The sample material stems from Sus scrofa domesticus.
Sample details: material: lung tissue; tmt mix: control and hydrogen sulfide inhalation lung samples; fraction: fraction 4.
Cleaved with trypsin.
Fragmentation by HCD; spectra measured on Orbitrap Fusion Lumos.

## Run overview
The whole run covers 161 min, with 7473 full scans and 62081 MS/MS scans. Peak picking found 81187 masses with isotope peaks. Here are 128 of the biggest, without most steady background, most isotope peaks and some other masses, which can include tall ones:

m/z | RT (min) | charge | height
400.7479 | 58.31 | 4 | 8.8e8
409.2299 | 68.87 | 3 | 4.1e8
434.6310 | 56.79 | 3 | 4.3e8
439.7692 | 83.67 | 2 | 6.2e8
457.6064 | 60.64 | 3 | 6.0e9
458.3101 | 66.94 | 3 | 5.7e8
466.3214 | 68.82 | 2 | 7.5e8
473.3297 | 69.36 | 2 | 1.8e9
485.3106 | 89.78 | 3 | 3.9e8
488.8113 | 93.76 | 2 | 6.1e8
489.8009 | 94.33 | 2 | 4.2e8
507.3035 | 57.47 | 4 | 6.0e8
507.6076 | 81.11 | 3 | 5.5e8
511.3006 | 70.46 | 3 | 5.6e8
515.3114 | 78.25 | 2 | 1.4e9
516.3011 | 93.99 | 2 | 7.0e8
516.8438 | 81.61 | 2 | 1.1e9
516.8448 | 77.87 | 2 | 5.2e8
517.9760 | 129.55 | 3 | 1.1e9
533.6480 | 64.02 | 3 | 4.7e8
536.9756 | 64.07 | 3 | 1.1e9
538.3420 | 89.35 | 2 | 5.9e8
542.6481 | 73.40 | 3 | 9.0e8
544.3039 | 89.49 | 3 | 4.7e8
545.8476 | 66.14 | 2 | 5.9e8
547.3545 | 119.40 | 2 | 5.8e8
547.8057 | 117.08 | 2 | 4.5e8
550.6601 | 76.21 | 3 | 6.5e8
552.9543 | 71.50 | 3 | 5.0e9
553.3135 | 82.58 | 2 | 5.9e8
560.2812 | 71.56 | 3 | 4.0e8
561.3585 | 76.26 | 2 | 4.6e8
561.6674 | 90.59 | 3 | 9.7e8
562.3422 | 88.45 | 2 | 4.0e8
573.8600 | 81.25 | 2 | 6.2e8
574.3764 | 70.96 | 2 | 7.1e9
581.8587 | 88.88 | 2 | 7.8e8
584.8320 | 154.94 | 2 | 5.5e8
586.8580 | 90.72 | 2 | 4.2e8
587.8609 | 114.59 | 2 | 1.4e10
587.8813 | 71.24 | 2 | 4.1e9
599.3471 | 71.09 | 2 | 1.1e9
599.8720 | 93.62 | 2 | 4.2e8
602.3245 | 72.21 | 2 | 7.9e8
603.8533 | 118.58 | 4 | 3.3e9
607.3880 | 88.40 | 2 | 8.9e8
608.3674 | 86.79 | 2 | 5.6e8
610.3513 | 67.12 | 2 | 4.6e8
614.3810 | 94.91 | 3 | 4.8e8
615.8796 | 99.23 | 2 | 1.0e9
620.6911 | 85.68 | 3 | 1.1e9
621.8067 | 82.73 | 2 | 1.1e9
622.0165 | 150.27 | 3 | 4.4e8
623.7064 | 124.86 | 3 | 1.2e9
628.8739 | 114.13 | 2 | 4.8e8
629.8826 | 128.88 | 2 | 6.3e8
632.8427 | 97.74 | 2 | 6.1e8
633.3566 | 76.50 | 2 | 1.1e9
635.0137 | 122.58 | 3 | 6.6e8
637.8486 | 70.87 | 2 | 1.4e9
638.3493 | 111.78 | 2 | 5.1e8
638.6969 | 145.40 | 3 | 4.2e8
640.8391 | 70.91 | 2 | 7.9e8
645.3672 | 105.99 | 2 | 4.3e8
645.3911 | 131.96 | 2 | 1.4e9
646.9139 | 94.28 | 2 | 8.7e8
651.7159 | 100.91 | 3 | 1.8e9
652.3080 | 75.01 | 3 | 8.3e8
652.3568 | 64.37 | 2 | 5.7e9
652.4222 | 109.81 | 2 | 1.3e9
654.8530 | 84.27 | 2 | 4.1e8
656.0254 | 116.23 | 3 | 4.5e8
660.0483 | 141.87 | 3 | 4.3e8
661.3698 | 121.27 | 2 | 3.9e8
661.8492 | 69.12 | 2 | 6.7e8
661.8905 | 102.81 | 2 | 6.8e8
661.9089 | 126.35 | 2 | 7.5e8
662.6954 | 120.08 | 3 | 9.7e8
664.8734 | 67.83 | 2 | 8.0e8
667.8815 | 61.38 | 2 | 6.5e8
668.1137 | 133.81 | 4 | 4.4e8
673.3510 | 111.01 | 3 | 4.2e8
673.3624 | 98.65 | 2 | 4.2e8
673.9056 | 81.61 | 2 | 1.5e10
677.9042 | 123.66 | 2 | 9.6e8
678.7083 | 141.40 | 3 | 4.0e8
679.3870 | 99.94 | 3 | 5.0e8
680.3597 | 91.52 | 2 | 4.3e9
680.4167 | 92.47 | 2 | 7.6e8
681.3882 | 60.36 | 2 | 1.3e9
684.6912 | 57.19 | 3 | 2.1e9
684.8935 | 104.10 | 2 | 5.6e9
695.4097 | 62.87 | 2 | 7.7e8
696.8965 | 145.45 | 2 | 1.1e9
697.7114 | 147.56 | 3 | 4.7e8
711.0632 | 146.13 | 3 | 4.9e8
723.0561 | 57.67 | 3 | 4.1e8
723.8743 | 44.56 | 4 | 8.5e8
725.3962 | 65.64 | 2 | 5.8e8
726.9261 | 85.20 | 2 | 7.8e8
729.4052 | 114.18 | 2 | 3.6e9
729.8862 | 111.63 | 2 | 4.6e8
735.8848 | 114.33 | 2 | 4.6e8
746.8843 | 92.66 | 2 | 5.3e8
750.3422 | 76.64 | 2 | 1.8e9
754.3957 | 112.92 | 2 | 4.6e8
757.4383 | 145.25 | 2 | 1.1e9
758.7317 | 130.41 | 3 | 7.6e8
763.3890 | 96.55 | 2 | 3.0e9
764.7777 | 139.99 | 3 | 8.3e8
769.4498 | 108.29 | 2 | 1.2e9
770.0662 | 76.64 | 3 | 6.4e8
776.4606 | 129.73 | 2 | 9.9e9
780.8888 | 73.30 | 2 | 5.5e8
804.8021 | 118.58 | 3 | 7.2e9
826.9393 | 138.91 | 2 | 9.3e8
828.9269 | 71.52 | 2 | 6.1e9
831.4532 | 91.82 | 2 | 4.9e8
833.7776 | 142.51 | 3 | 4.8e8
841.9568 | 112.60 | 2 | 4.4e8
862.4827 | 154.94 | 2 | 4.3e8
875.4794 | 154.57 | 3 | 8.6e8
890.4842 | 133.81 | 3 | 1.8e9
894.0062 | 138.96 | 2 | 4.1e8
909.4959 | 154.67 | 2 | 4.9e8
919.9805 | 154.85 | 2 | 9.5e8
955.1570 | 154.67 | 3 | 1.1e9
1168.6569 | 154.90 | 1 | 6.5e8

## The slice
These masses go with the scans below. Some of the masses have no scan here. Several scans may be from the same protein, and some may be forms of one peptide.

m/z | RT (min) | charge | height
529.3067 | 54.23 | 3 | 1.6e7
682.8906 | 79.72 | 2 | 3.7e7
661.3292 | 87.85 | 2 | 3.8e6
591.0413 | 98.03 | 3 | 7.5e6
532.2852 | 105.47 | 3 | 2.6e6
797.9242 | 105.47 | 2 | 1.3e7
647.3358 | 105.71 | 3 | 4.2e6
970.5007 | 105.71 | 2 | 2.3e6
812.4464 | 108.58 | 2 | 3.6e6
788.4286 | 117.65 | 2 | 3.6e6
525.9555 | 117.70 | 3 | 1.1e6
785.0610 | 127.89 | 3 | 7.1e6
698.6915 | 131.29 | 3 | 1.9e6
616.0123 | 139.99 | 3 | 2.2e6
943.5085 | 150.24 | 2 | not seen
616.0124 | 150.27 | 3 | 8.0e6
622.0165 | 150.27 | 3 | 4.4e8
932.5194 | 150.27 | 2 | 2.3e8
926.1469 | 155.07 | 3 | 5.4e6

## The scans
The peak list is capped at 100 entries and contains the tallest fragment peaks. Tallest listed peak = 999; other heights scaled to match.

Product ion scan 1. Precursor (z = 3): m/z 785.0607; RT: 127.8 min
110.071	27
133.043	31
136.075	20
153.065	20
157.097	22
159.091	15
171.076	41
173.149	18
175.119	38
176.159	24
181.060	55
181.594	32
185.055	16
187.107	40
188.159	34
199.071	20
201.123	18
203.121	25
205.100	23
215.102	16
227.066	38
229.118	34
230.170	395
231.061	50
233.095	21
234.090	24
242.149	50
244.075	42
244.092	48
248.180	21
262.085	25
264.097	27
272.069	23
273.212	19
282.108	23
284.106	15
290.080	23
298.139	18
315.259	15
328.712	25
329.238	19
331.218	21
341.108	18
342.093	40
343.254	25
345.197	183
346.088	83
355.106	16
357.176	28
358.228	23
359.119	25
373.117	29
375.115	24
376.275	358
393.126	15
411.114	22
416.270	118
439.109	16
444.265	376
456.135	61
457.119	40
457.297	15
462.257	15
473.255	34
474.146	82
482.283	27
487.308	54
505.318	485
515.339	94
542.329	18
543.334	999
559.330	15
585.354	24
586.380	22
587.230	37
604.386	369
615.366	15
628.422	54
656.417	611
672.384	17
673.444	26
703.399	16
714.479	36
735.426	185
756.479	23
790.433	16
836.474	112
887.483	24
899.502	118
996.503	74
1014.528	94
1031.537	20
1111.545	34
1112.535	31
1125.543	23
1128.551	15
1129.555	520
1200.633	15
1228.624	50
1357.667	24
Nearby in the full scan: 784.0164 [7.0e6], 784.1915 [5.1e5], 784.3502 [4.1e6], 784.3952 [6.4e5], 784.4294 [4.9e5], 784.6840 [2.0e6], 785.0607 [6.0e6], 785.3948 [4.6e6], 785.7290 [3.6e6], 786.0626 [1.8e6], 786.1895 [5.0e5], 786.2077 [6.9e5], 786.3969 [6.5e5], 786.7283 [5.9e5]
Peptide call: [TMT6plex]-DVVIQDDDVEC[Carbamidomethyl]TMVEK[TMT6plex], 0.99
Peak labels:
| m/z | ion |
|---|---|
| 543.334 | b3+ |
| 656.417 | b4+ |
| 1129.555 | b8+ |
| 505.318 | y2+ |
| 230.170 | tag ion |
| 444.265 | b2+ |
| 604.386 | y3+ |
| 376.275 | y1+ |
| 735.426 | y4+ |
| 345.197 | b1+ |
| 416.270 | a2+ |
| 899.502 | b6+ |
| 836.474 | y5+ |
| 515.339 | a3+ |
| 1014.528 | b7+ |
| 346.088 | internal DDD |
| 474.146 | internal QDDD |
| 996.503 | y6+ |
| 628.422 | a4+ |
| 487.308 | y2-H2O+ |
| 1228.624 | b9+ |
| 242.149 | internal IQ |
| 231.061 | internal DD |
| 244.092 | internal QD |
| 244.075 | internal C[Carbamidomethyl]T-H2O |
| 187.107 | internal DV-CO |
| 229.118 | internal VE |
| 1111.545 | b8-H2O+ |
| 133.043 | imm. C(cam) |
| 1112.535 | b8-NH3+ |
| 357.176 | internal IQD |
| 359.119 | internal QDD |
| 262.085 | internal C[Carbamidomethyl]T |
| 234.090 | internal C[Carbamidomethyl]T-CO |
| 375.115 | internal C[Carbamidomethyl]TM-H2O |
| 1357.667 | b10+ |
| 272.069 | internal EC[Carbamidomethyl]-H2O |
| 1125.543 | y7+ |
| 290.080 | internal EC[Carbamidomethyl] |
| 205.100 | internal TM-CO |
| 586.380 | y3-H2O+ |
| 233.095 | internal TM |
| 201.123 | internal VE-CO |
| 215.102 | internal DV |
| 393.126 | internal C[Carbamidomethyl]TM |
| 1200.633 | a9+ |

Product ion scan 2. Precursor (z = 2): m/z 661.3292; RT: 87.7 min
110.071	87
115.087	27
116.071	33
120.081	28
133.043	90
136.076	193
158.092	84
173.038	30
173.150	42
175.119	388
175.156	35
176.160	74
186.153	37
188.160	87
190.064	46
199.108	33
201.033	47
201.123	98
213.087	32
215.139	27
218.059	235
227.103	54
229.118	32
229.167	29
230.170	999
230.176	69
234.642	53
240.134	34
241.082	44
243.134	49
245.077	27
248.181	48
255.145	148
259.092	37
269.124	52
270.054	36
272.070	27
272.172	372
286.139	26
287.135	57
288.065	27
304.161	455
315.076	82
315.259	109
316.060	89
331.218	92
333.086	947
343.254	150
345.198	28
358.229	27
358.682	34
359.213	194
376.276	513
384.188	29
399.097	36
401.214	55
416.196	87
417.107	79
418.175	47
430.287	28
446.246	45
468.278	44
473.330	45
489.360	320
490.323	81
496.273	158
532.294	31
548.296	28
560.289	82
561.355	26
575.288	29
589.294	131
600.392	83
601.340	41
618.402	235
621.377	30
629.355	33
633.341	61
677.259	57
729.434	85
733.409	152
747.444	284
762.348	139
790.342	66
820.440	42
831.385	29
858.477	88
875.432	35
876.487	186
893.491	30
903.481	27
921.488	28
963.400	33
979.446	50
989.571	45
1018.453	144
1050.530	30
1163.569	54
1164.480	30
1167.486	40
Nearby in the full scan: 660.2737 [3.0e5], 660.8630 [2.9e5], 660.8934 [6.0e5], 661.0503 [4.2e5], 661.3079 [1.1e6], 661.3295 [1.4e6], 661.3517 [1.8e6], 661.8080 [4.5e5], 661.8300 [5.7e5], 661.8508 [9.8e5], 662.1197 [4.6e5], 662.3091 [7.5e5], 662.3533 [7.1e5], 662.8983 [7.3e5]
Peptide call: C[Carbamidomethyl]GDLEEELK[TMT6plex], 0.99
Peak labels:
| m/z | ion |
|---|---|
| 230.170 | tag ion |
| 333.086 | b3+ |
| 376.276 | y1+ |
| 489.360 | y2+ |
| 747.444 | y4+ |
| 618.402 | y3+ |
| 218.059 | b2+ |
| 876.487 | y5+ |
| 133.043 | a1+ |
| 858.477 | y5-H2O+ |
| 729.434 | y4-H2O+ |
| 600.392 | y3-H2O+ |
| 315.076 | b3-H2O+ |
| 190.064 | a2+ |
| 989.571 | y6+ |
| 286.139 | internal GDL |

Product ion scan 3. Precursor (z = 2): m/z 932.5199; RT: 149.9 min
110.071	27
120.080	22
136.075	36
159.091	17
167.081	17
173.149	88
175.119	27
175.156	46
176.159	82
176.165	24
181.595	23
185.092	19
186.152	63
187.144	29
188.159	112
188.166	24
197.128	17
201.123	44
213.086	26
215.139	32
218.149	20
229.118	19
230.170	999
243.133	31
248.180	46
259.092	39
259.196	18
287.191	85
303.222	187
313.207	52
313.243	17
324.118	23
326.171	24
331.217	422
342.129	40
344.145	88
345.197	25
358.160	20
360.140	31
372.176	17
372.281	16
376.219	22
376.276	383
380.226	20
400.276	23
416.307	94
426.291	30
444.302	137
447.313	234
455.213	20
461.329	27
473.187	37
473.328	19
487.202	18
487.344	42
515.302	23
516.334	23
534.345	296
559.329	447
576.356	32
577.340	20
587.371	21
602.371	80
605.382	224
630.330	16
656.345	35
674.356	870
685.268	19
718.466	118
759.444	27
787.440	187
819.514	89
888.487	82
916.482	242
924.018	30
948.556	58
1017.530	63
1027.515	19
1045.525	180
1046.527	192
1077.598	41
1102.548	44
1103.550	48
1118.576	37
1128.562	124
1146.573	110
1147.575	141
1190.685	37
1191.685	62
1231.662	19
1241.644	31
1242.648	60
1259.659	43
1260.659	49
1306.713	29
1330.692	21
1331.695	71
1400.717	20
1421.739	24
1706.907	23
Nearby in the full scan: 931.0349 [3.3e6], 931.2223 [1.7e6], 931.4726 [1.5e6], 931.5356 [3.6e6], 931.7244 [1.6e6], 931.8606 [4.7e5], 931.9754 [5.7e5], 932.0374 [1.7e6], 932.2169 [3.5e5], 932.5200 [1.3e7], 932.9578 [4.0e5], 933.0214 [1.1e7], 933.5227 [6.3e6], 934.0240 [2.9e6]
Peptide call: [TMT6plex]-TIDDLEETLASAK[TMT6plex], 0.99
Peak labels:
| m/z | ion |
|---|---|
| 230.170 | tag ion |
| 674.356 | b4+ |
| 559.329 | b3+ |
| 331.217 | b1+ |
| 376.276 | y1+ |
| 534.345 | y3+ |
| 916.482 | b6+ |
| 447.313 | y2+ |
| 605.382 | y4+ |
| 1046.527 | b7+ M+1 |
| 787.440 | b5+ |
| 303.222 | a1+ |
| 1045.525 | b7+ |
| 1147.575 | b8+ M+1 |
| 444.302 | b2+ |
| 1128.562 | b8-H2O+ |
| 718.466 | y5+ |
| 1146.573 | b8+ |
| 416.307 | a2+ |
| 819.514 | y6+ |
| 344.145 | internal IDD |
| 888.487 | a6+ |
| 1017.530 | a7+ |
| 948.556 | y7+ |
| 1260.659 | b9+ M+1 |
| 201.123 | internal ID-CO |
| 1259.659 | b9+ |
| 1077.598 | y8+ |
| 342.129 | internal EET-H2O |
| 259.092 | internal EE |
| 1190.685 | y9+ |
| 473.187 | internal DDLE |
| 1118.576 | a8+ |
| 656.345 | b4-H2O+ |
| 215.139 | internal TL |
| 1241.644 | b9-H2O+ |
| 360.140 | internal EET |
| 243.133 | internal LE |
| 426.291 | b2-H2O+ |
| 187.144 | internal TL-CO |
| 759.444 | a5+ |
| 516.334 | y3-H2O+ |
| 587.371 | y4-H2O+ |
| 1330.692 | b10+ |
| 358.160 | internal DLE |
| 1027.515 | b7-H2O+ |
| 1231.662 | a9+ |
| 229.118 | internal ID |
| 487.202 | internal DLEE |
| 372.176 | internal LEE |
| 197.128 | internal TL-H2O |

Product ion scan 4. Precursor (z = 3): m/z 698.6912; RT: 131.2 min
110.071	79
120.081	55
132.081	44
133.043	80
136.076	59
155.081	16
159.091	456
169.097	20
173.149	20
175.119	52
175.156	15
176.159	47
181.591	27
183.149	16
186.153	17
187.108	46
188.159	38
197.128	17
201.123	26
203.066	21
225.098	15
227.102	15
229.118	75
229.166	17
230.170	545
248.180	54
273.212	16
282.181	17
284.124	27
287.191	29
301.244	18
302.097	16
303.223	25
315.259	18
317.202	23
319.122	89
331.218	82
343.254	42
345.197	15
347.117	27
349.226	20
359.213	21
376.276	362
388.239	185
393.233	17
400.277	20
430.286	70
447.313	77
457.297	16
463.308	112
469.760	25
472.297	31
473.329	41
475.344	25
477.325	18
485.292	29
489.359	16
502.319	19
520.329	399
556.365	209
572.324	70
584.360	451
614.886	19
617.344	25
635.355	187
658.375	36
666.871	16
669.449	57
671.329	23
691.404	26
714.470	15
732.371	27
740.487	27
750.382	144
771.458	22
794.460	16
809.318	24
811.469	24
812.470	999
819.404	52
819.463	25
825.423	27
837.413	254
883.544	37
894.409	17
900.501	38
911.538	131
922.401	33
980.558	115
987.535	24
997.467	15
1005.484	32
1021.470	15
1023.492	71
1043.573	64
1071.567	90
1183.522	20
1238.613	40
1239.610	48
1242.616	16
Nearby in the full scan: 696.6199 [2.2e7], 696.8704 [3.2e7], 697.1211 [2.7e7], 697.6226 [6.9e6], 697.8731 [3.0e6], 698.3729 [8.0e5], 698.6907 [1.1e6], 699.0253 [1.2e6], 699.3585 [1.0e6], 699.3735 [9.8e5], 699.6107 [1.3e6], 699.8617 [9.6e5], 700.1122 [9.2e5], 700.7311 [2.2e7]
Peptide call: [TMT6plex]-TGPVLDVC[Carbamidomethyl]WSDDGSK[TMT6plex], 0.99
Peak labels:
| m/z | ion |
|---|---|
| 812.470 | b6+ |
| 230.170 | tag ion |
| 159.091 | imm. W |
| 584.360 | b4+ |
| 520.329 | y3+ |
| 376.276 | y1+ |
| 837.413 | y6+ |
| 556.365 | a4+ |
| 635.355 | y4+ |
| 388.239 | b2+ |
| 750.382 | y5+ |
| 911.538 | b7+ |
| 463.308 | y2+ |
| 1071.567 | b8+ |
| 319.122 | internal C[Carbamidomethyl]W-CO |
| 331.218 | b1+ |
| 133.043 | imm. C(cam) |
| 229.118 | internal LD |
| 1023.492 | y7+ |
| 1043.573 | a8+ |
| 819.404 | y6-H2O+ |
| 883.544 | a7+ |
| 1005.484 | y7-H2O+ |
| 485.292 | b3+ |
| 347.117 | internal C[Carbamidomethyl]W |
| 732.371 | y5-H2O+ |
| 201.123 | internal LD-CO |
| 617.344 | y4-H2O+ |
| 303.223 | a1+ |
| 203.066 | internal SD |
| 1183.522 | y8+ |
| 502.319 | y3-H2O+ |
| 197.128 | internal PV |
| 155.081 | internal GP |
| 457.297 | a3+ |
| 794.460 | b6-H2O+ |

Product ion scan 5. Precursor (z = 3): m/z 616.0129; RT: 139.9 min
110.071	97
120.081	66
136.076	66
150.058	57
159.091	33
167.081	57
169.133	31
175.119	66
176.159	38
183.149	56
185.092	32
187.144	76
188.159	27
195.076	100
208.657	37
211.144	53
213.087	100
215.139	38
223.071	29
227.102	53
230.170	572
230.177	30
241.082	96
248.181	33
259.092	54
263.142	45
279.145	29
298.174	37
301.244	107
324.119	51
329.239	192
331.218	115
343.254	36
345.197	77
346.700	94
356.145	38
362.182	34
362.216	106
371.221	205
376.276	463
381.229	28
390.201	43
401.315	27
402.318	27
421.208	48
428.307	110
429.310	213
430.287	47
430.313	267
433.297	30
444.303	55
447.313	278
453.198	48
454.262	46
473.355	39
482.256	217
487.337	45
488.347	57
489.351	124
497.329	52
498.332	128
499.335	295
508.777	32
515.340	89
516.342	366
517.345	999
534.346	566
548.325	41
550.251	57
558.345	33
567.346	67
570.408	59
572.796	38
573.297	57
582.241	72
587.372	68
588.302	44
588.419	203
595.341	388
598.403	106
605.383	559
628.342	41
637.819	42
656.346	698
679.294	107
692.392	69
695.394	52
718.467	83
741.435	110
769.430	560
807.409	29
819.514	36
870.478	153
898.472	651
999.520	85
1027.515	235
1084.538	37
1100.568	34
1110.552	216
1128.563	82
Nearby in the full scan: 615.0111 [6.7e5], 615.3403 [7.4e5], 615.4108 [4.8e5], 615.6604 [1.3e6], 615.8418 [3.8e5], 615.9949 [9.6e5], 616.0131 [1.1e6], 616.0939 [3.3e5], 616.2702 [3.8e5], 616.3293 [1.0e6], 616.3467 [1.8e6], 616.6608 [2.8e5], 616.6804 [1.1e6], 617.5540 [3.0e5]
Peptide call: [TMT6plex]-TIDD[Dehydrated]LEETLASAK[TMT6plex], 0.45; [TMT6plex]-TID[Dehydrated]DLEETLASAK[TMT6plex], 0.45
The doubt is over which residue is modified.
Peak labels, taking the likeliest candidate:
| m/z | ion |
|---|---|
| 656.346 | b4+ |
| 898.472 | b6+ |
| 230.170 | tag ion |
| 534.346 | y3+ |
| 769.430 | b5+ |
| 605.383 | y4+ |
| 376.276 | y1+ |
| 447.313 | y2+ |
| 1027.515 | b7+ |
| 1110.552 | b8-H2O+ |
| 870.478 | a6+ |
| 331.218 | b1+ |
| 741.435 | a5+ |
| 999.520 | a7+ |
| 718.467 | y5+ |
| 1128.563 | b8+ |
| 587.372 | y4-H2O+ |
| 444.303 | b2+ |
| 430.287 | y2-NH3+ |
| 819.514 | y6+ |
| 1100.568 | a8+ |

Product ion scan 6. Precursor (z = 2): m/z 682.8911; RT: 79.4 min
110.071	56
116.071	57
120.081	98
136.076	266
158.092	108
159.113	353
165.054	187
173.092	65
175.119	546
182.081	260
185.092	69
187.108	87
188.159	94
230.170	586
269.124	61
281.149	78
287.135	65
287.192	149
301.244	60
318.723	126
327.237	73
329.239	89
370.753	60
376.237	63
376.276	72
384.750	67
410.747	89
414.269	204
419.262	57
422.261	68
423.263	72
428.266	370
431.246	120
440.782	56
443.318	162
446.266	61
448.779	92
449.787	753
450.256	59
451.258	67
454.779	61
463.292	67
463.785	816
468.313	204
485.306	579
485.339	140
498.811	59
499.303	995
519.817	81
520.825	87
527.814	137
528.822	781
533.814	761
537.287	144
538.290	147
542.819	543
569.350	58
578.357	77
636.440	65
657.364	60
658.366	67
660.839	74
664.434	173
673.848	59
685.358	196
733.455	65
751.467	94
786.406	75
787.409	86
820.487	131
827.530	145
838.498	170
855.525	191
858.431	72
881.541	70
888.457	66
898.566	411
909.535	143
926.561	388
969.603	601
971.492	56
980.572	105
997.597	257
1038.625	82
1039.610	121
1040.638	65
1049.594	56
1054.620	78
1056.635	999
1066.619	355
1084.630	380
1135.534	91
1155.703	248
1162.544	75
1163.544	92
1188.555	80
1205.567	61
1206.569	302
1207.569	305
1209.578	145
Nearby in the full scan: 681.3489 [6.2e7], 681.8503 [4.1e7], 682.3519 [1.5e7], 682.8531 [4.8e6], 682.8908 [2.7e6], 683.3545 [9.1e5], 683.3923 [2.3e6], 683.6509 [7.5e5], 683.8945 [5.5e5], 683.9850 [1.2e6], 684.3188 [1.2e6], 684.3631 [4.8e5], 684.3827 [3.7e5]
Peptide call: no confident match

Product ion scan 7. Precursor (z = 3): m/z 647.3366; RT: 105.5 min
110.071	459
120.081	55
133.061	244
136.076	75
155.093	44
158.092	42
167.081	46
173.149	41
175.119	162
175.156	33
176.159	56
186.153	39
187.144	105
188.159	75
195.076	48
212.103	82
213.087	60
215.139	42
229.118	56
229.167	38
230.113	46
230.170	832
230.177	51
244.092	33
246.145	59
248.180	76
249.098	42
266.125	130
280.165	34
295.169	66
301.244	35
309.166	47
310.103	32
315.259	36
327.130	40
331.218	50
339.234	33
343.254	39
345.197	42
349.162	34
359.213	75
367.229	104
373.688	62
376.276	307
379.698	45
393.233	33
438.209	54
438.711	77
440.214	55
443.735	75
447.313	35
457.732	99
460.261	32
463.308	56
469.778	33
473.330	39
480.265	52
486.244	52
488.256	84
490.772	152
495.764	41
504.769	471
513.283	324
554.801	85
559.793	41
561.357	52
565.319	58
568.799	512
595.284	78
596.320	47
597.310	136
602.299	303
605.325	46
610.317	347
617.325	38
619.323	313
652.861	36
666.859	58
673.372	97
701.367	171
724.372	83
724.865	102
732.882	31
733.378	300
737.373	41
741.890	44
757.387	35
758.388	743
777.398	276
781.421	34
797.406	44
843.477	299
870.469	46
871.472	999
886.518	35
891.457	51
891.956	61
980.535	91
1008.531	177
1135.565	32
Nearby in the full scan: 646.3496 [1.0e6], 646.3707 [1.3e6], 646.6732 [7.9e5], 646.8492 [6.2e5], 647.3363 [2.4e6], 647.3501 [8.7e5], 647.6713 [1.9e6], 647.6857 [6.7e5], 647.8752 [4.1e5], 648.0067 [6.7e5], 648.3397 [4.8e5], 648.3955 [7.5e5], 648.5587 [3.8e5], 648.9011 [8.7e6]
Peptide call: [TMT6plex]-EENVGLHQTLDQTLN, 0.99
Peak labels:
| m/z | ion |
|---|---|
| 871.472 | b6+ |
| 230.170 | tag ion |
| 758.388 | b5+ |
| 568.799 | b8++ |
| 504.769 | b7++ |
| 110.071 | imm. H |
| 610.317 | b9-H2O++ |
| 619.323 | b9++ |
| 602.299 | b3+ |
| 733.378 | b11++ |
| 843.477 | a6+ |
| 133.061 | y1+ |
| 1008.531 | b7+ |
| 701.367 | b4+ |
| 266.125 | internal HQ |
| 187.144 | internal TL-CO |
| 724.865 | b11-NH3++ |
| 673.372 | a4+ |
| 980.535 | a7+ |
| 488.256 | b2+ |
| 724.372 | b11-H2O++ |
| 212.103 | internal QT-H2O |
| 359.213 | b1+ |
| 246.145 | y2+ |
| 666.859 | b10-H2O++ |
| 229.118 | y2-NH3+ |
| 331.218 | a1+ |
| 230.113 | internal QT |
| 797.406 | b12++ |
| 215.139 | internal TL |
| 495.764 | b7-H2O++ |
| 559.793 | b8-H2O++ |
| 244.092 | internal EN |
| 460.261 | a2+ |

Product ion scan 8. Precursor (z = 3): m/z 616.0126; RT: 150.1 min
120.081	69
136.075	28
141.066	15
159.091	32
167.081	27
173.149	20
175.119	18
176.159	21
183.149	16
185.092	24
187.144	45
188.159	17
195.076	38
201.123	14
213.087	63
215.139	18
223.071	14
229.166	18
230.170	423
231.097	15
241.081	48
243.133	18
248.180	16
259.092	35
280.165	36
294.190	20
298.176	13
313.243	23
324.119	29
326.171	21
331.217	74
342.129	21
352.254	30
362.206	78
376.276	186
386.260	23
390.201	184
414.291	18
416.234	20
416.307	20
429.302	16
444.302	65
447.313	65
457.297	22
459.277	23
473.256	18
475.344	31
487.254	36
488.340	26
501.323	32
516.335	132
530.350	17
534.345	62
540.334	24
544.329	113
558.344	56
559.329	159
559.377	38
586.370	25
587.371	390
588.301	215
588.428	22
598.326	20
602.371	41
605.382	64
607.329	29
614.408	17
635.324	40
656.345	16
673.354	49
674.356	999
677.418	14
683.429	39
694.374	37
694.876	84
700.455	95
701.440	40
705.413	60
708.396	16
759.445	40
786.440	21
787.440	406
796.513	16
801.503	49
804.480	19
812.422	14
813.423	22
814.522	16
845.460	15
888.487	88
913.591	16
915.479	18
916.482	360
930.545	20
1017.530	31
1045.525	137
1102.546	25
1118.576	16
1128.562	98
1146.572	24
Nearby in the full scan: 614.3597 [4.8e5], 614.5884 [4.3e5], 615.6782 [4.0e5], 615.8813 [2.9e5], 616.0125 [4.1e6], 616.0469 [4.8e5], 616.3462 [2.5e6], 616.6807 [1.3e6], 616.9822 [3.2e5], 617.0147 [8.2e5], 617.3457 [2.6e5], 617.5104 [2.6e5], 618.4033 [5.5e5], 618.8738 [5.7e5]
Peptide call: none found

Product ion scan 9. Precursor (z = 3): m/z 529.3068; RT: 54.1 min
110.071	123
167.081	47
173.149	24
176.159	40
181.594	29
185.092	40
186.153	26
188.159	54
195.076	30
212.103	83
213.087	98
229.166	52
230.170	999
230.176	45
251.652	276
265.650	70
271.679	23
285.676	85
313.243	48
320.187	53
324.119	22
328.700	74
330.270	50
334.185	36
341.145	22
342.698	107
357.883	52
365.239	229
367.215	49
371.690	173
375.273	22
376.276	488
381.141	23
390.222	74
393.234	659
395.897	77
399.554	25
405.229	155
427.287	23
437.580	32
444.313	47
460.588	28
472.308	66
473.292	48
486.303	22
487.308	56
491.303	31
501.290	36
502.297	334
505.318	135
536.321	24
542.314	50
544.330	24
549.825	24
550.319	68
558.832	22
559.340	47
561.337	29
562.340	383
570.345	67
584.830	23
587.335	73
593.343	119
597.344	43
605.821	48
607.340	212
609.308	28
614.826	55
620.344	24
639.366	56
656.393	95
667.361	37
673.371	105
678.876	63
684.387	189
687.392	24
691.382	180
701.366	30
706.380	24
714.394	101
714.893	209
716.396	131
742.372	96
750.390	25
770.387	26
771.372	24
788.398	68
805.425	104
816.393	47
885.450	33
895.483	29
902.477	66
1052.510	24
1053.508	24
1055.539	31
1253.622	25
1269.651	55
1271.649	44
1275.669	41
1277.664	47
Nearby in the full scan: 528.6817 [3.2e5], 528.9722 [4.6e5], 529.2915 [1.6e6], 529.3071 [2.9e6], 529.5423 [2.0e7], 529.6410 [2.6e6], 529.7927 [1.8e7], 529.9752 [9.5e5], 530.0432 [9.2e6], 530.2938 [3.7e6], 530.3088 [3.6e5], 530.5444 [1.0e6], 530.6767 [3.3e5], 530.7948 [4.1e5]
Peptide call: [TMT6plex]-YSEK[TMT6plex]EDK[TMT6plex], 0.98
Peak labels:
| m/z | ion |
|---|---|
| 230.170 | tag ion |
| 393.234 | b1+ |
| 376.276 | y1+ |
| 365.239 | a1+ |
| 605.821 | b6++ |
| 473.292 | y2-H2O+ |
| 597.344 | y6++ |
| 491.303 | y2+ |
| 609.308 | b3+ |
| 620.344 | y3+ |
Probably co-isolated: [TMT6plex]-YHPDK[TMT6plex]NPNEGEK[TMT6plex] (4+, m/z 529.54): y2+ 505.318, y3+ 562.340, y4+ 691.382, b4+ 742.372, y5+ 805.425, y6+ 902.477

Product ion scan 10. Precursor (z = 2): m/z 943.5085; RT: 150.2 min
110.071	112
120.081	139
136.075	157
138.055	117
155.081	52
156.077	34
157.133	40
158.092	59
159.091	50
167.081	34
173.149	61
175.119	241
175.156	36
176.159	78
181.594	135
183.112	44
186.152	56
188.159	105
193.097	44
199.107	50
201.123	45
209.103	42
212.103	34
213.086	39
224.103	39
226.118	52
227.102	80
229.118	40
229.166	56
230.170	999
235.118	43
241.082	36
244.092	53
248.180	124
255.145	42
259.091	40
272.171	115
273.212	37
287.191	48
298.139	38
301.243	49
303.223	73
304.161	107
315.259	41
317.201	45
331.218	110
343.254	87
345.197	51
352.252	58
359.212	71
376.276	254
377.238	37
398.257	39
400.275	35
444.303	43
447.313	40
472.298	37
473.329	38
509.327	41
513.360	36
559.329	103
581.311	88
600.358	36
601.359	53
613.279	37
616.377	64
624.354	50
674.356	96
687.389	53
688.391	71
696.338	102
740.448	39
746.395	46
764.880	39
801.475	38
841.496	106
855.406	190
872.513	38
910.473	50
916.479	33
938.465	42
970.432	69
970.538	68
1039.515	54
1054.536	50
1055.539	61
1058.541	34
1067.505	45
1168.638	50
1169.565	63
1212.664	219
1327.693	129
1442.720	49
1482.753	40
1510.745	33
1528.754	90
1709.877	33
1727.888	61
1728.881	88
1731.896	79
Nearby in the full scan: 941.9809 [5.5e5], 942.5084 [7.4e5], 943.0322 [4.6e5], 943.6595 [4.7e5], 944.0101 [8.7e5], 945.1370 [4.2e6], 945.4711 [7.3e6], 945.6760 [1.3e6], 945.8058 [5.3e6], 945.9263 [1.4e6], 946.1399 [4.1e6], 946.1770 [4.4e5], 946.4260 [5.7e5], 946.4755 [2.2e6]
Against scan 3, the neutral mass is about 21.98 Da heavier. Shared peaks include that scan's b1+, b2+, b3+, b4+, b6+, y1+ and y2+. Moved by the same mass: scan 3's b7+ to 1067.505, y7+ to 970.538, y9+ to 1212.664.
Peptide call: [TMT6plex]-TIDDLEETLASAK[TMT6plex] with a sodium ion in place of a proton (+21.982 Da) (unlocalised), 0.90
Peak labels:
| m/z | ion |
|---|---|
| 230.170 | tag ion |
| 376.276 | y1+ |
| 1212.664 | y9+ |
| 1327.693 | y10+ |
| 331.218 | b1+ |
| 559.329 | b3+ |
| 674.356 | b4+ |
| 303.223 | a1+ |
| 970.538 | y7+ |
| 1039.515 | a7+ |
| 1442.720 | y11+ |
| 1067.505 | b7+ |
| 444.303 | b2+ |
| 447.313 | y2+ |
| 1482.753 | a12+ |
| 1510.745 | b12+ |
| 916.479 | b6+ |

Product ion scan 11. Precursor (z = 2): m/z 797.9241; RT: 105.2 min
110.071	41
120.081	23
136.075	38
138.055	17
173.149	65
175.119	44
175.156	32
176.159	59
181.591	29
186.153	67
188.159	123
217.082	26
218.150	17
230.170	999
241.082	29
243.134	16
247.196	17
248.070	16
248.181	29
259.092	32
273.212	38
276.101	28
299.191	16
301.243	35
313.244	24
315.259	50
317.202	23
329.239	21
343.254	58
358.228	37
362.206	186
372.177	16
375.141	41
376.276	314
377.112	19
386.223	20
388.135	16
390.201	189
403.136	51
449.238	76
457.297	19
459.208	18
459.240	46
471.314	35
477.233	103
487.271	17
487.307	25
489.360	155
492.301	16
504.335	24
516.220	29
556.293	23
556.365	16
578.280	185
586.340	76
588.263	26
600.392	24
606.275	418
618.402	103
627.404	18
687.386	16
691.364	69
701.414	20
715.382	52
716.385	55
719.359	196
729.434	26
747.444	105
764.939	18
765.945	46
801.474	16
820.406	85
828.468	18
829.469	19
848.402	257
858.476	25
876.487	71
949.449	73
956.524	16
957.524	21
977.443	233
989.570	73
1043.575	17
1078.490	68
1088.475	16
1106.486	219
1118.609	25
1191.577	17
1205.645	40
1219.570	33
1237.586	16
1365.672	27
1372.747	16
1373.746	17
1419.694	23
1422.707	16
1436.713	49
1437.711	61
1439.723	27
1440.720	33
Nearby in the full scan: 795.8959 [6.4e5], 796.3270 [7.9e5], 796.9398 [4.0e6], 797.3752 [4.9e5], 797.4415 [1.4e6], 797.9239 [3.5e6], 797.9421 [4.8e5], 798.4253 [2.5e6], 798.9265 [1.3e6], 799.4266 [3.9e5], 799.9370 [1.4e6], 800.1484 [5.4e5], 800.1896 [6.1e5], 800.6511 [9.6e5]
Peptide call: [TMT6plex]-C[Carbamidomethyl]SELEEELK[TMT6plex], 0.99
Peak labels:
| m/z | ion |
|---|---|
| 230.170 | tag ion |
| 606.275 | b3+ |
| 376.276 | y1+ |
| 848.402 | b5+ |
| 977.443 | b6+ |
| 1106.486 | b7+ |
| 719.359 | b4+ |
| 390.201 | b1+ |
| 362.206 | a1+ |
| 578.280 | a3+ |
| 489.360 | y2+ |
| 747.444 | y4+ |
| 477.233 | b2+ |
| 618.402 | y3+ |
| 820.406 | a5+ |
| 449.238 | a2+ |
| 949.449 | a6+ |
| 989.570 | y6+ |
| 876.487 | y5+ |
| 691.364 | a4+ |
| 1078.490 | a7+ |
| 1205.645 | y8+ |
| 1219.570 | b8+ |
| 259.092 | internal EE |
| 241.082 | internal EE-H2O |
| 217.082 | internal SE |
| 729.434 | y4-H2O+ |
| 588.263 | b3-H2O+ |
| 858.476 | y5-H2O+ |
| 1118.609 | y7+ |
| 600.392 | y3-H2O+ |
| 459.208 | internal SELE |
| 1191.577 | a8+ |
| 243.134 | internal EL |
| 388.135 | internal EEE |
| 372.177 | internal ELE |
| 1088.475 | b7-H2O+ |

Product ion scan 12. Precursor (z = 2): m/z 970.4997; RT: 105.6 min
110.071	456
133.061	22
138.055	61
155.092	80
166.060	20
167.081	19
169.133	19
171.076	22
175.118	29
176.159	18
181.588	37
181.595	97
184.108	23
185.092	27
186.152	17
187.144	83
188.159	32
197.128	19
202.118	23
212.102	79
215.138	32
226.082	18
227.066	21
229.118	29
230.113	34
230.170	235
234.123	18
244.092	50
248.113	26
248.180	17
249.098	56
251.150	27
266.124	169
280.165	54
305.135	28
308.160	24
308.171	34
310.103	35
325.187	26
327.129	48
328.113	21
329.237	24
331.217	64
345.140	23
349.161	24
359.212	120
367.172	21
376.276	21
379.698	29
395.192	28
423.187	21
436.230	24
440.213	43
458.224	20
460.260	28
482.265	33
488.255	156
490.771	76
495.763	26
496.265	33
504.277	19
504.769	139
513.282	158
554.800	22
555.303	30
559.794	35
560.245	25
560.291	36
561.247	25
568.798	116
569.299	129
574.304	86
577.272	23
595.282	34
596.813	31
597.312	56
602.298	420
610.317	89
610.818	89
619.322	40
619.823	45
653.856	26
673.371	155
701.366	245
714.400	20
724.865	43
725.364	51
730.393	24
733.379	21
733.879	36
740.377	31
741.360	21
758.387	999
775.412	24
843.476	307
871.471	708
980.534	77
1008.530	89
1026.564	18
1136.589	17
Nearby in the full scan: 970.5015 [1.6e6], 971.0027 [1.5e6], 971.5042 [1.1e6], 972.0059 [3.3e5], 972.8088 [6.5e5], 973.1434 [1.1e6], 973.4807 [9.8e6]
Same neutral mass as scan 7, in a different charge state and at about the same time. Shared peaks include that scan's b5+, b6+, b7+, b7++, b8++, b9++, b11++ and y1+.
Peptide call: [TMT6plex]-EENVGLHQTLDQTLN, 0.99
Peak labels:
| m/z | ion |
|---|---|
| 758.387 | b5+ |
| 871.471 | b6+ |
| 110.071 | imm. H |
| 602.298 | b3+ |
| 843.476 | a6+ |
| 701.366 | b4+ |
| 230.170 | tag ion |
| 266.124 | internal HQ |
| 488.255 | b2+ |
| 673.371 | a4+ |
| 504.769 | b7++ |
| 569.299 | b8++ M+1 |
| 359.212 | b1+ |
| 568.798 | b8++ |
| 610.818 | b9-H2O++ M+1 |
| 1008.530 | b7+ |
| 610.317 | b9-H2O++ |
| 574.304 | a3+ |
| 187.144 | internal TL-CO |
| 212.102 | internal QT-H2O |
| 980.534 | a7+ |
| 331.217 | a1+ |
| 725.364 | b11-NH3++ M+1 |
| 244.092 | internal EN |
| 327.129 | internal DQT-H2O |
| 619.823 | b9++ M+1 |
| 724.865 | b11-NH3++ |
| 619.322 | b9++ |
| 560.291 | b8-H2O++ M+1 |
| 733.879 | b11++ M+1 |
| 559.794 | b8-H2O++ |
| 308.171 | internal GLH |
| 230.113 | internal QT |
| 215.138 | internal TL |
| 740.377 | b5-H2O+ |
| 229.118 | y2-NH3+ |
| 460.260 | a2+ |
| 251.150 | internal LH |
| 495.763 | b7-H2O++ |
| 349.161 | internal HQT-H2O |
| 436.230 | internal GLHQ |
| 730.393 | a5+ |
| 345.140 | internal DQT |
| 202.118 | internal QT-CO |
| 133.061 | y1+ |
| 367.172 | internal HQT |
| 741.360 | b5-NH3+ |
| 733.379 | b11++ |
| 458.224 | y4-NH3+ |
| 197.128 | internal TL-H2O |
| 226.082 | internal EN-H2O |
| 1136.589 | b8+ |

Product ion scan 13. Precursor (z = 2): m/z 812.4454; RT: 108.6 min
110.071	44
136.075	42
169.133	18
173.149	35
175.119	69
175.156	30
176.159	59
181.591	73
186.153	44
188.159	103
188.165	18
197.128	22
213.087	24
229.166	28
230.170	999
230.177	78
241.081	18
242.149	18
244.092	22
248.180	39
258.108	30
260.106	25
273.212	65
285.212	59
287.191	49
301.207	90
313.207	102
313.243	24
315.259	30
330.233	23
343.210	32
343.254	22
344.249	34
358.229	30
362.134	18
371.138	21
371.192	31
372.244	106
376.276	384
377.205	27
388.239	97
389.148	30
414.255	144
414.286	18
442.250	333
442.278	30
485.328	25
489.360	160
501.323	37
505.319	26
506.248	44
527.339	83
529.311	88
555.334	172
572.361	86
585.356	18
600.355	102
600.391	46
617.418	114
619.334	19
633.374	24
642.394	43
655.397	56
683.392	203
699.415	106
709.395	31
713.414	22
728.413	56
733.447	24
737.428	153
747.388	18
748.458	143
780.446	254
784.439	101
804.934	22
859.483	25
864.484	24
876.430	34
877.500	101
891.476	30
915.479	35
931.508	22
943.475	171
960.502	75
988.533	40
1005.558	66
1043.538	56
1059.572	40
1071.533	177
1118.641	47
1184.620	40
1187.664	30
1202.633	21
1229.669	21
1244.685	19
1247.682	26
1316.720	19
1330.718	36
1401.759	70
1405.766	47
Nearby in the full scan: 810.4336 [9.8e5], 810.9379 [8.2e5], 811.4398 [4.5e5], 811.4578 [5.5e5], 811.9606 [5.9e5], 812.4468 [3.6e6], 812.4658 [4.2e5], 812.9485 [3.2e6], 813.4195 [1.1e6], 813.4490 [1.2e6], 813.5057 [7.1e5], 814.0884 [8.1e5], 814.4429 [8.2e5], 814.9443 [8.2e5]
Peptide call: [TMT6plex]-M[Oxidation]EIQEMQLK[TMT6plex], 0.50; [TMT6plex]-M[Oxidation]ELQEMQLK[TMT6plex], 0.50
The sequence fits with Ile and with Leu.
Peak labels, taking the likeliest candidate:
| m/z | ion |
|---|---|
| 230.170 | tag ion |
| 376.276 | y1+ |
| 442.250 | b2-CH4SO+ |
| 780.446 | precursor-CH4SO++ |
| 683.392 | b4-CH4SO+ |
| 1071.533 | b7-CH4SO+ |
| 555.334 | b3-CH4SO+ |
| 943.475 | b6-CH4SO+ |
| 489.360 | y2+ |
| 748.458 | y4+ |
| 617.418 | y3+ |
| 877.500 | y5+ |
| 1005.558 | y6+ |
| 1118.641 | y7+ |
| 600.391 | y3-NH3+ |
| 506.248 | b2+ |
| 988.533 | y6-NH3+ |
| 1184.620 | b8-CH4SO+ |
| 876.430 | b5+ |
| 377.205 | b1+ |
| 1247.682 | y8+ |
| 859.483 | y5-H2O+ |
| 1229.669 | y8-H2O+ |
| 619.334 | b3+ |
| 747.388 | b4+ |

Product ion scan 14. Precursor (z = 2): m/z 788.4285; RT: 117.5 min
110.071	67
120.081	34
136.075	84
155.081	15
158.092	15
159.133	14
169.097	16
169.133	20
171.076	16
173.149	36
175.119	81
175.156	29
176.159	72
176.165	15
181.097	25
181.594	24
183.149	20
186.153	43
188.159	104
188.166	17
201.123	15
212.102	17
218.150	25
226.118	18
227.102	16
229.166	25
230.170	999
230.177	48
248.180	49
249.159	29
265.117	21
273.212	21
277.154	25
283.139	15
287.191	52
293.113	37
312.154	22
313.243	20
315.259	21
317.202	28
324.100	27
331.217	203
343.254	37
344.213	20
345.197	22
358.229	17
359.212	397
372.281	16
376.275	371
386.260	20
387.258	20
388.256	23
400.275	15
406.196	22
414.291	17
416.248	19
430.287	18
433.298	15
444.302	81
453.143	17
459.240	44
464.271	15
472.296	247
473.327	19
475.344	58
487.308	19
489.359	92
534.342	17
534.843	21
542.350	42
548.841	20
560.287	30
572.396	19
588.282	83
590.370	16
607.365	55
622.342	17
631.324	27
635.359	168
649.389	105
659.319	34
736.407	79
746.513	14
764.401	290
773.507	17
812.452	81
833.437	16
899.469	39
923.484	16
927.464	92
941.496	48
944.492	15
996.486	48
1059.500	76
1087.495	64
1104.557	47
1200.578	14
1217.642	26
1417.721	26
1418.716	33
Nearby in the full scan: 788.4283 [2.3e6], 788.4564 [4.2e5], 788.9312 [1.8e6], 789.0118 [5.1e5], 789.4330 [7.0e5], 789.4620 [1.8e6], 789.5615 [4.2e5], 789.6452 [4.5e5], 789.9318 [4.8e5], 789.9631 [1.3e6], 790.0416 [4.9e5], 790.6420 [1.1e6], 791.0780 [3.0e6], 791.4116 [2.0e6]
Peptide call: [TMT6plex]-ELYEYC[Carbamidomethyl]IK[TMT6plex], 0.99
Peak labels:
| m/z | ion |
|---|---|
| 230.170 | tag ion |
| 359.212 | b1+ |
| 376.275 | y1+ |
| 764.401 | b4+ |
| 472.296 | b2+ |
| 331.217 | a1+ |
| 635.359 | b3+ |
| 649.389 | y3+ |
| 927.464 | b5+ |
| 489.359 | y2+ |
| 136.075 | imm. Y |
| 444.302 | a2+ |
| 812.452 | y4+ |
| 736.407 | a4+ |
| 1059.500 | a6+ |
| 1087.495 | b6+ |
| 607.365 | a3+ |
| 941.496 | y5+ |
| 1104.557 | y6+ |
| 899.469 | a5+ |
| 293.113 | internal YE |
| 249.159 | internal LY-CO |
| 324.100 | internal YC[Carbamidomethyl] |
| 1217.642 | y7+ |
| 277.154 | internal LY |
| 406.196 | internal LYE |
| 265.117 | internal YE-CO |
| 453.143 | internal EYC[Carbamidomethyl] |
| 923.484 | y5-H2O+ |
| 1200.578 | b7+ |

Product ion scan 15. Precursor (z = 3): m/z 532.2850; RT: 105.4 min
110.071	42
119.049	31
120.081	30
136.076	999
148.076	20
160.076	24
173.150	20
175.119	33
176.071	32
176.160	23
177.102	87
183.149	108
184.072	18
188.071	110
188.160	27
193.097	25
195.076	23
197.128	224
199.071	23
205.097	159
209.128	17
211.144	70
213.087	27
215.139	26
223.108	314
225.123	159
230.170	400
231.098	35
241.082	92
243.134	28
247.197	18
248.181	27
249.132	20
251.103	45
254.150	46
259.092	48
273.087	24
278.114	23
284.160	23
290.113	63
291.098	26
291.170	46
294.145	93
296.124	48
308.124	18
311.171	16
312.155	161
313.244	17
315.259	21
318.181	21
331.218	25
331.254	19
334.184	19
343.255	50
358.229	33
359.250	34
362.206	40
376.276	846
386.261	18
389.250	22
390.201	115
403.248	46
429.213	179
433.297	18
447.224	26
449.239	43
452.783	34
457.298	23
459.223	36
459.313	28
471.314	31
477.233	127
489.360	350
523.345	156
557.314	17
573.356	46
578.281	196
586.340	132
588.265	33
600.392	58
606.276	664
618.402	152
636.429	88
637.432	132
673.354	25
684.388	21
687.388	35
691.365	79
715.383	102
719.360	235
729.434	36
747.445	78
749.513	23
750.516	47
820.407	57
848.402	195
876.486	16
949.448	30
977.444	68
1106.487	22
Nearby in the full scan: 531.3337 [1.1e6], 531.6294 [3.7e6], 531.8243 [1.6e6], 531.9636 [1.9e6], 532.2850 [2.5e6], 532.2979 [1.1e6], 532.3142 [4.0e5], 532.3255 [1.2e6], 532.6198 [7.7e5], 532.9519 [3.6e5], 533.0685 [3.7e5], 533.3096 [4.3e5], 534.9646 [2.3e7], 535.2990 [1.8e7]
Same neutral mass as scan 11, at another charge and at about the same time. Recurring here: that scan's b5+, b6+, b7+, y1+, y2+, y3+, y4+ and y5+.
Peptide call: [TMT6plex]-C[Carbamidomethyl]SELEEELK[TMT6plex], 0.99
Peak labels:
| m/z | ion |
|---|---|
| 376.276 | y1+ |
| 606.276 | b3+ |
| 230.170 | tag ion |
| 489.360 | y2+ |
| 719.360 | b4+ |
| 578.281 | a3+ |
| 848.402 | b5+ |
| 618.402 | y3+ |
| 477.233 | b2+ |
| 390.201 | b1+ |
| 691.365 | a4+ |
| 747.445 | y4+ |
| 977.444 | b6+ |
| 600.392 | y3-H2O+ |
| 820.407 | a5+ |
| 449.239 | a2+ |
| 362.206 | a1+ |
| 459.223 | b2-H2O+ |
| 729.434 | y4-H2O+ |
| 359.250 | y1-NH3+ |
| 588.265 | b3-H2O+ |
| 949.448 | a6+ |
| 1106.487 | b7+ |
| 876.486 | y5+ |

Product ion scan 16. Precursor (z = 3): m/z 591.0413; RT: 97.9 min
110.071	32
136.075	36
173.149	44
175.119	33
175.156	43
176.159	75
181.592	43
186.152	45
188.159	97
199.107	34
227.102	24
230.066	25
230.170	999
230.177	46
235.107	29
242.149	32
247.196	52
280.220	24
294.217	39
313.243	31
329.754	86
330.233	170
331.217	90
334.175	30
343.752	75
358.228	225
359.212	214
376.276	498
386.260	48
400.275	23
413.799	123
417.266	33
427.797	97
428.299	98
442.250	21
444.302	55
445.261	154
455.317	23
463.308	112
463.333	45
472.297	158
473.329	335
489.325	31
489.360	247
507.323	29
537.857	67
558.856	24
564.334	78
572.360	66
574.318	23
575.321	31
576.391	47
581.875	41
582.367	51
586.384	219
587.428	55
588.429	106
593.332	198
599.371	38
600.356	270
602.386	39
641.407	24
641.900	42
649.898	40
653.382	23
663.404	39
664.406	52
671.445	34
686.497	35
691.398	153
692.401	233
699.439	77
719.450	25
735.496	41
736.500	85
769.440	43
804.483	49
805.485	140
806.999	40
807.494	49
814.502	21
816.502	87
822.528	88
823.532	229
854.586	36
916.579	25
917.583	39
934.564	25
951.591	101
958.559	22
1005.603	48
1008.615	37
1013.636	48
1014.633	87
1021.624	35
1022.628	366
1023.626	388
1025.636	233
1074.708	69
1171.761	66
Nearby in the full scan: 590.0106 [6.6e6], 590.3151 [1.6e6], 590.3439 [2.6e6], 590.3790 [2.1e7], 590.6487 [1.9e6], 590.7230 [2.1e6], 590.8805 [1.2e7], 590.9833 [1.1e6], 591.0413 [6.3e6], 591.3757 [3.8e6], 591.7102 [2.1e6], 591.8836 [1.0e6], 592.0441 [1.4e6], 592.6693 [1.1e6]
Peptide call: [TMT6plex]-EIQPPFK[TMT6plex]PK[TMT6plex], 0.99
Peak labels:
| m/z | ion |
|---|---|
| 230.170 | tag ion |
| 376.276 | y1+ |
| 473.329 | y2+ |
| 600.356 | b3+ |
| 586.384 | y6++ |
| 359.212 | b1+ |
| 472.297 | b2+ |
| 331.217 | a1+ |
| 699.439 | internal PPFK[TMT6plex] |
| 1074.708 | y5+ |
| 537.857 | y5++ |
| 572.360 | a3+ |
| 1171.761 | y6+ |
| 444.302 | a2+ |
| 641.900 | y7-NH3++ |
| 649.898 | b7++ |
| 602.386 | internal PFK[TMT6plex] |
| 455.317 | y2-H2O+ |

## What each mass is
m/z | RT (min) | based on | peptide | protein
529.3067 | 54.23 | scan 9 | [TMT6plex]-YSEK[TMT6plex]EDK[TMT6plex] | TPM4
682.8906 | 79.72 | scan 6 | unlabelled | -
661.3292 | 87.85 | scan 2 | C[Carbamidomethyl]GDLEEELK[TMT6plex] | TPM4
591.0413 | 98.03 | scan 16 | [TMT6plex]-EIQPPFK[TMT6plex]PK[TMT6plex] | PRKCA
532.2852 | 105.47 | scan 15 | [TMT6plex]-C[Carbamidomethyl]SELEEELK[TMT6plex] | a variant or close relative of TPM4
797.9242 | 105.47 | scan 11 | [TMT6plex]-C[Carbamidomethyl]SELEEELK[TMT6plex] | a variant or close relative of TPM4
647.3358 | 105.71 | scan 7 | [TMT6plex]-EENVGLHQTLDQTLN | TPM4
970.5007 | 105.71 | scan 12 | [TMT6plex]-EENVGLHQTLDQTLN | TPM4
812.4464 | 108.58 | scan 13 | [TMT6plex]-M[Oxidation]EIQEMQLK[TMT6plex] (I or L uncertain) | TPM4
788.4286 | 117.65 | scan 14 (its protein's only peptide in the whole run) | [TMT6plex]-ELYEYC[Carbamidomethyl]IK[TMT6plex] | BUD31 (rests on one peptide)
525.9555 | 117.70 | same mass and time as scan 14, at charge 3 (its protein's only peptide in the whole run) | [TMT6plex]-ELYEYC[Carbamidomethyl]IK[TMT6plex] | BUD31 (rests on one peptide)
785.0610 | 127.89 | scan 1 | [TMT6plex]-DVVIQDDDVEC[Carbamidomethyl]TMVEK[TMT6plex] | PRKCA
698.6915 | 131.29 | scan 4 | [TMT6plex]-TGPVLDVC[Carbamidomethyl]WSDDGSK[TMT6plex] | RAE1
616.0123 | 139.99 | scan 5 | [TMT6plex]-TIDD[Dehydrated]LEETLASAK[TMT6plex] (site uncertain) | a variant or close relative of TPM4
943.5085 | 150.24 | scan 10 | [TMT6plex]-TIDDLEETLASAK[TMT6plex] + a sodium ion in place of a proton (+21.982 Da) (site open) | a variant or close relative of TPM4
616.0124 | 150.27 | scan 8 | unlabelled | -
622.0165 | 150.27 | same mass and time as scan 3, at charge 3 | [TMT6plex]-TIDDLEETLASAK[TMT6plex] | a variant or close relative of TPM4
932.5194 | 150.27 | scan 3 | [TMT6plex]-TIDDLEETLASAK[TMT6plex] | a variant or close relative of TPM4
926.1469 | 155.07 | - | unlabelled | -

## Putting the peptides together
- Scans 1 and 16: 2 peptides of Protein kinase C (PRKCA, A0A4X1ST13). These scans cover residues 373-388 and 609-617 of its 688 residues.
- Scans 2, 3, 5, 7, 9, 10, 11, 12, 13 and 15: 6 peptides of Tropomyosin alpha-4 chain (TPM4, P67937) or of its close relatives.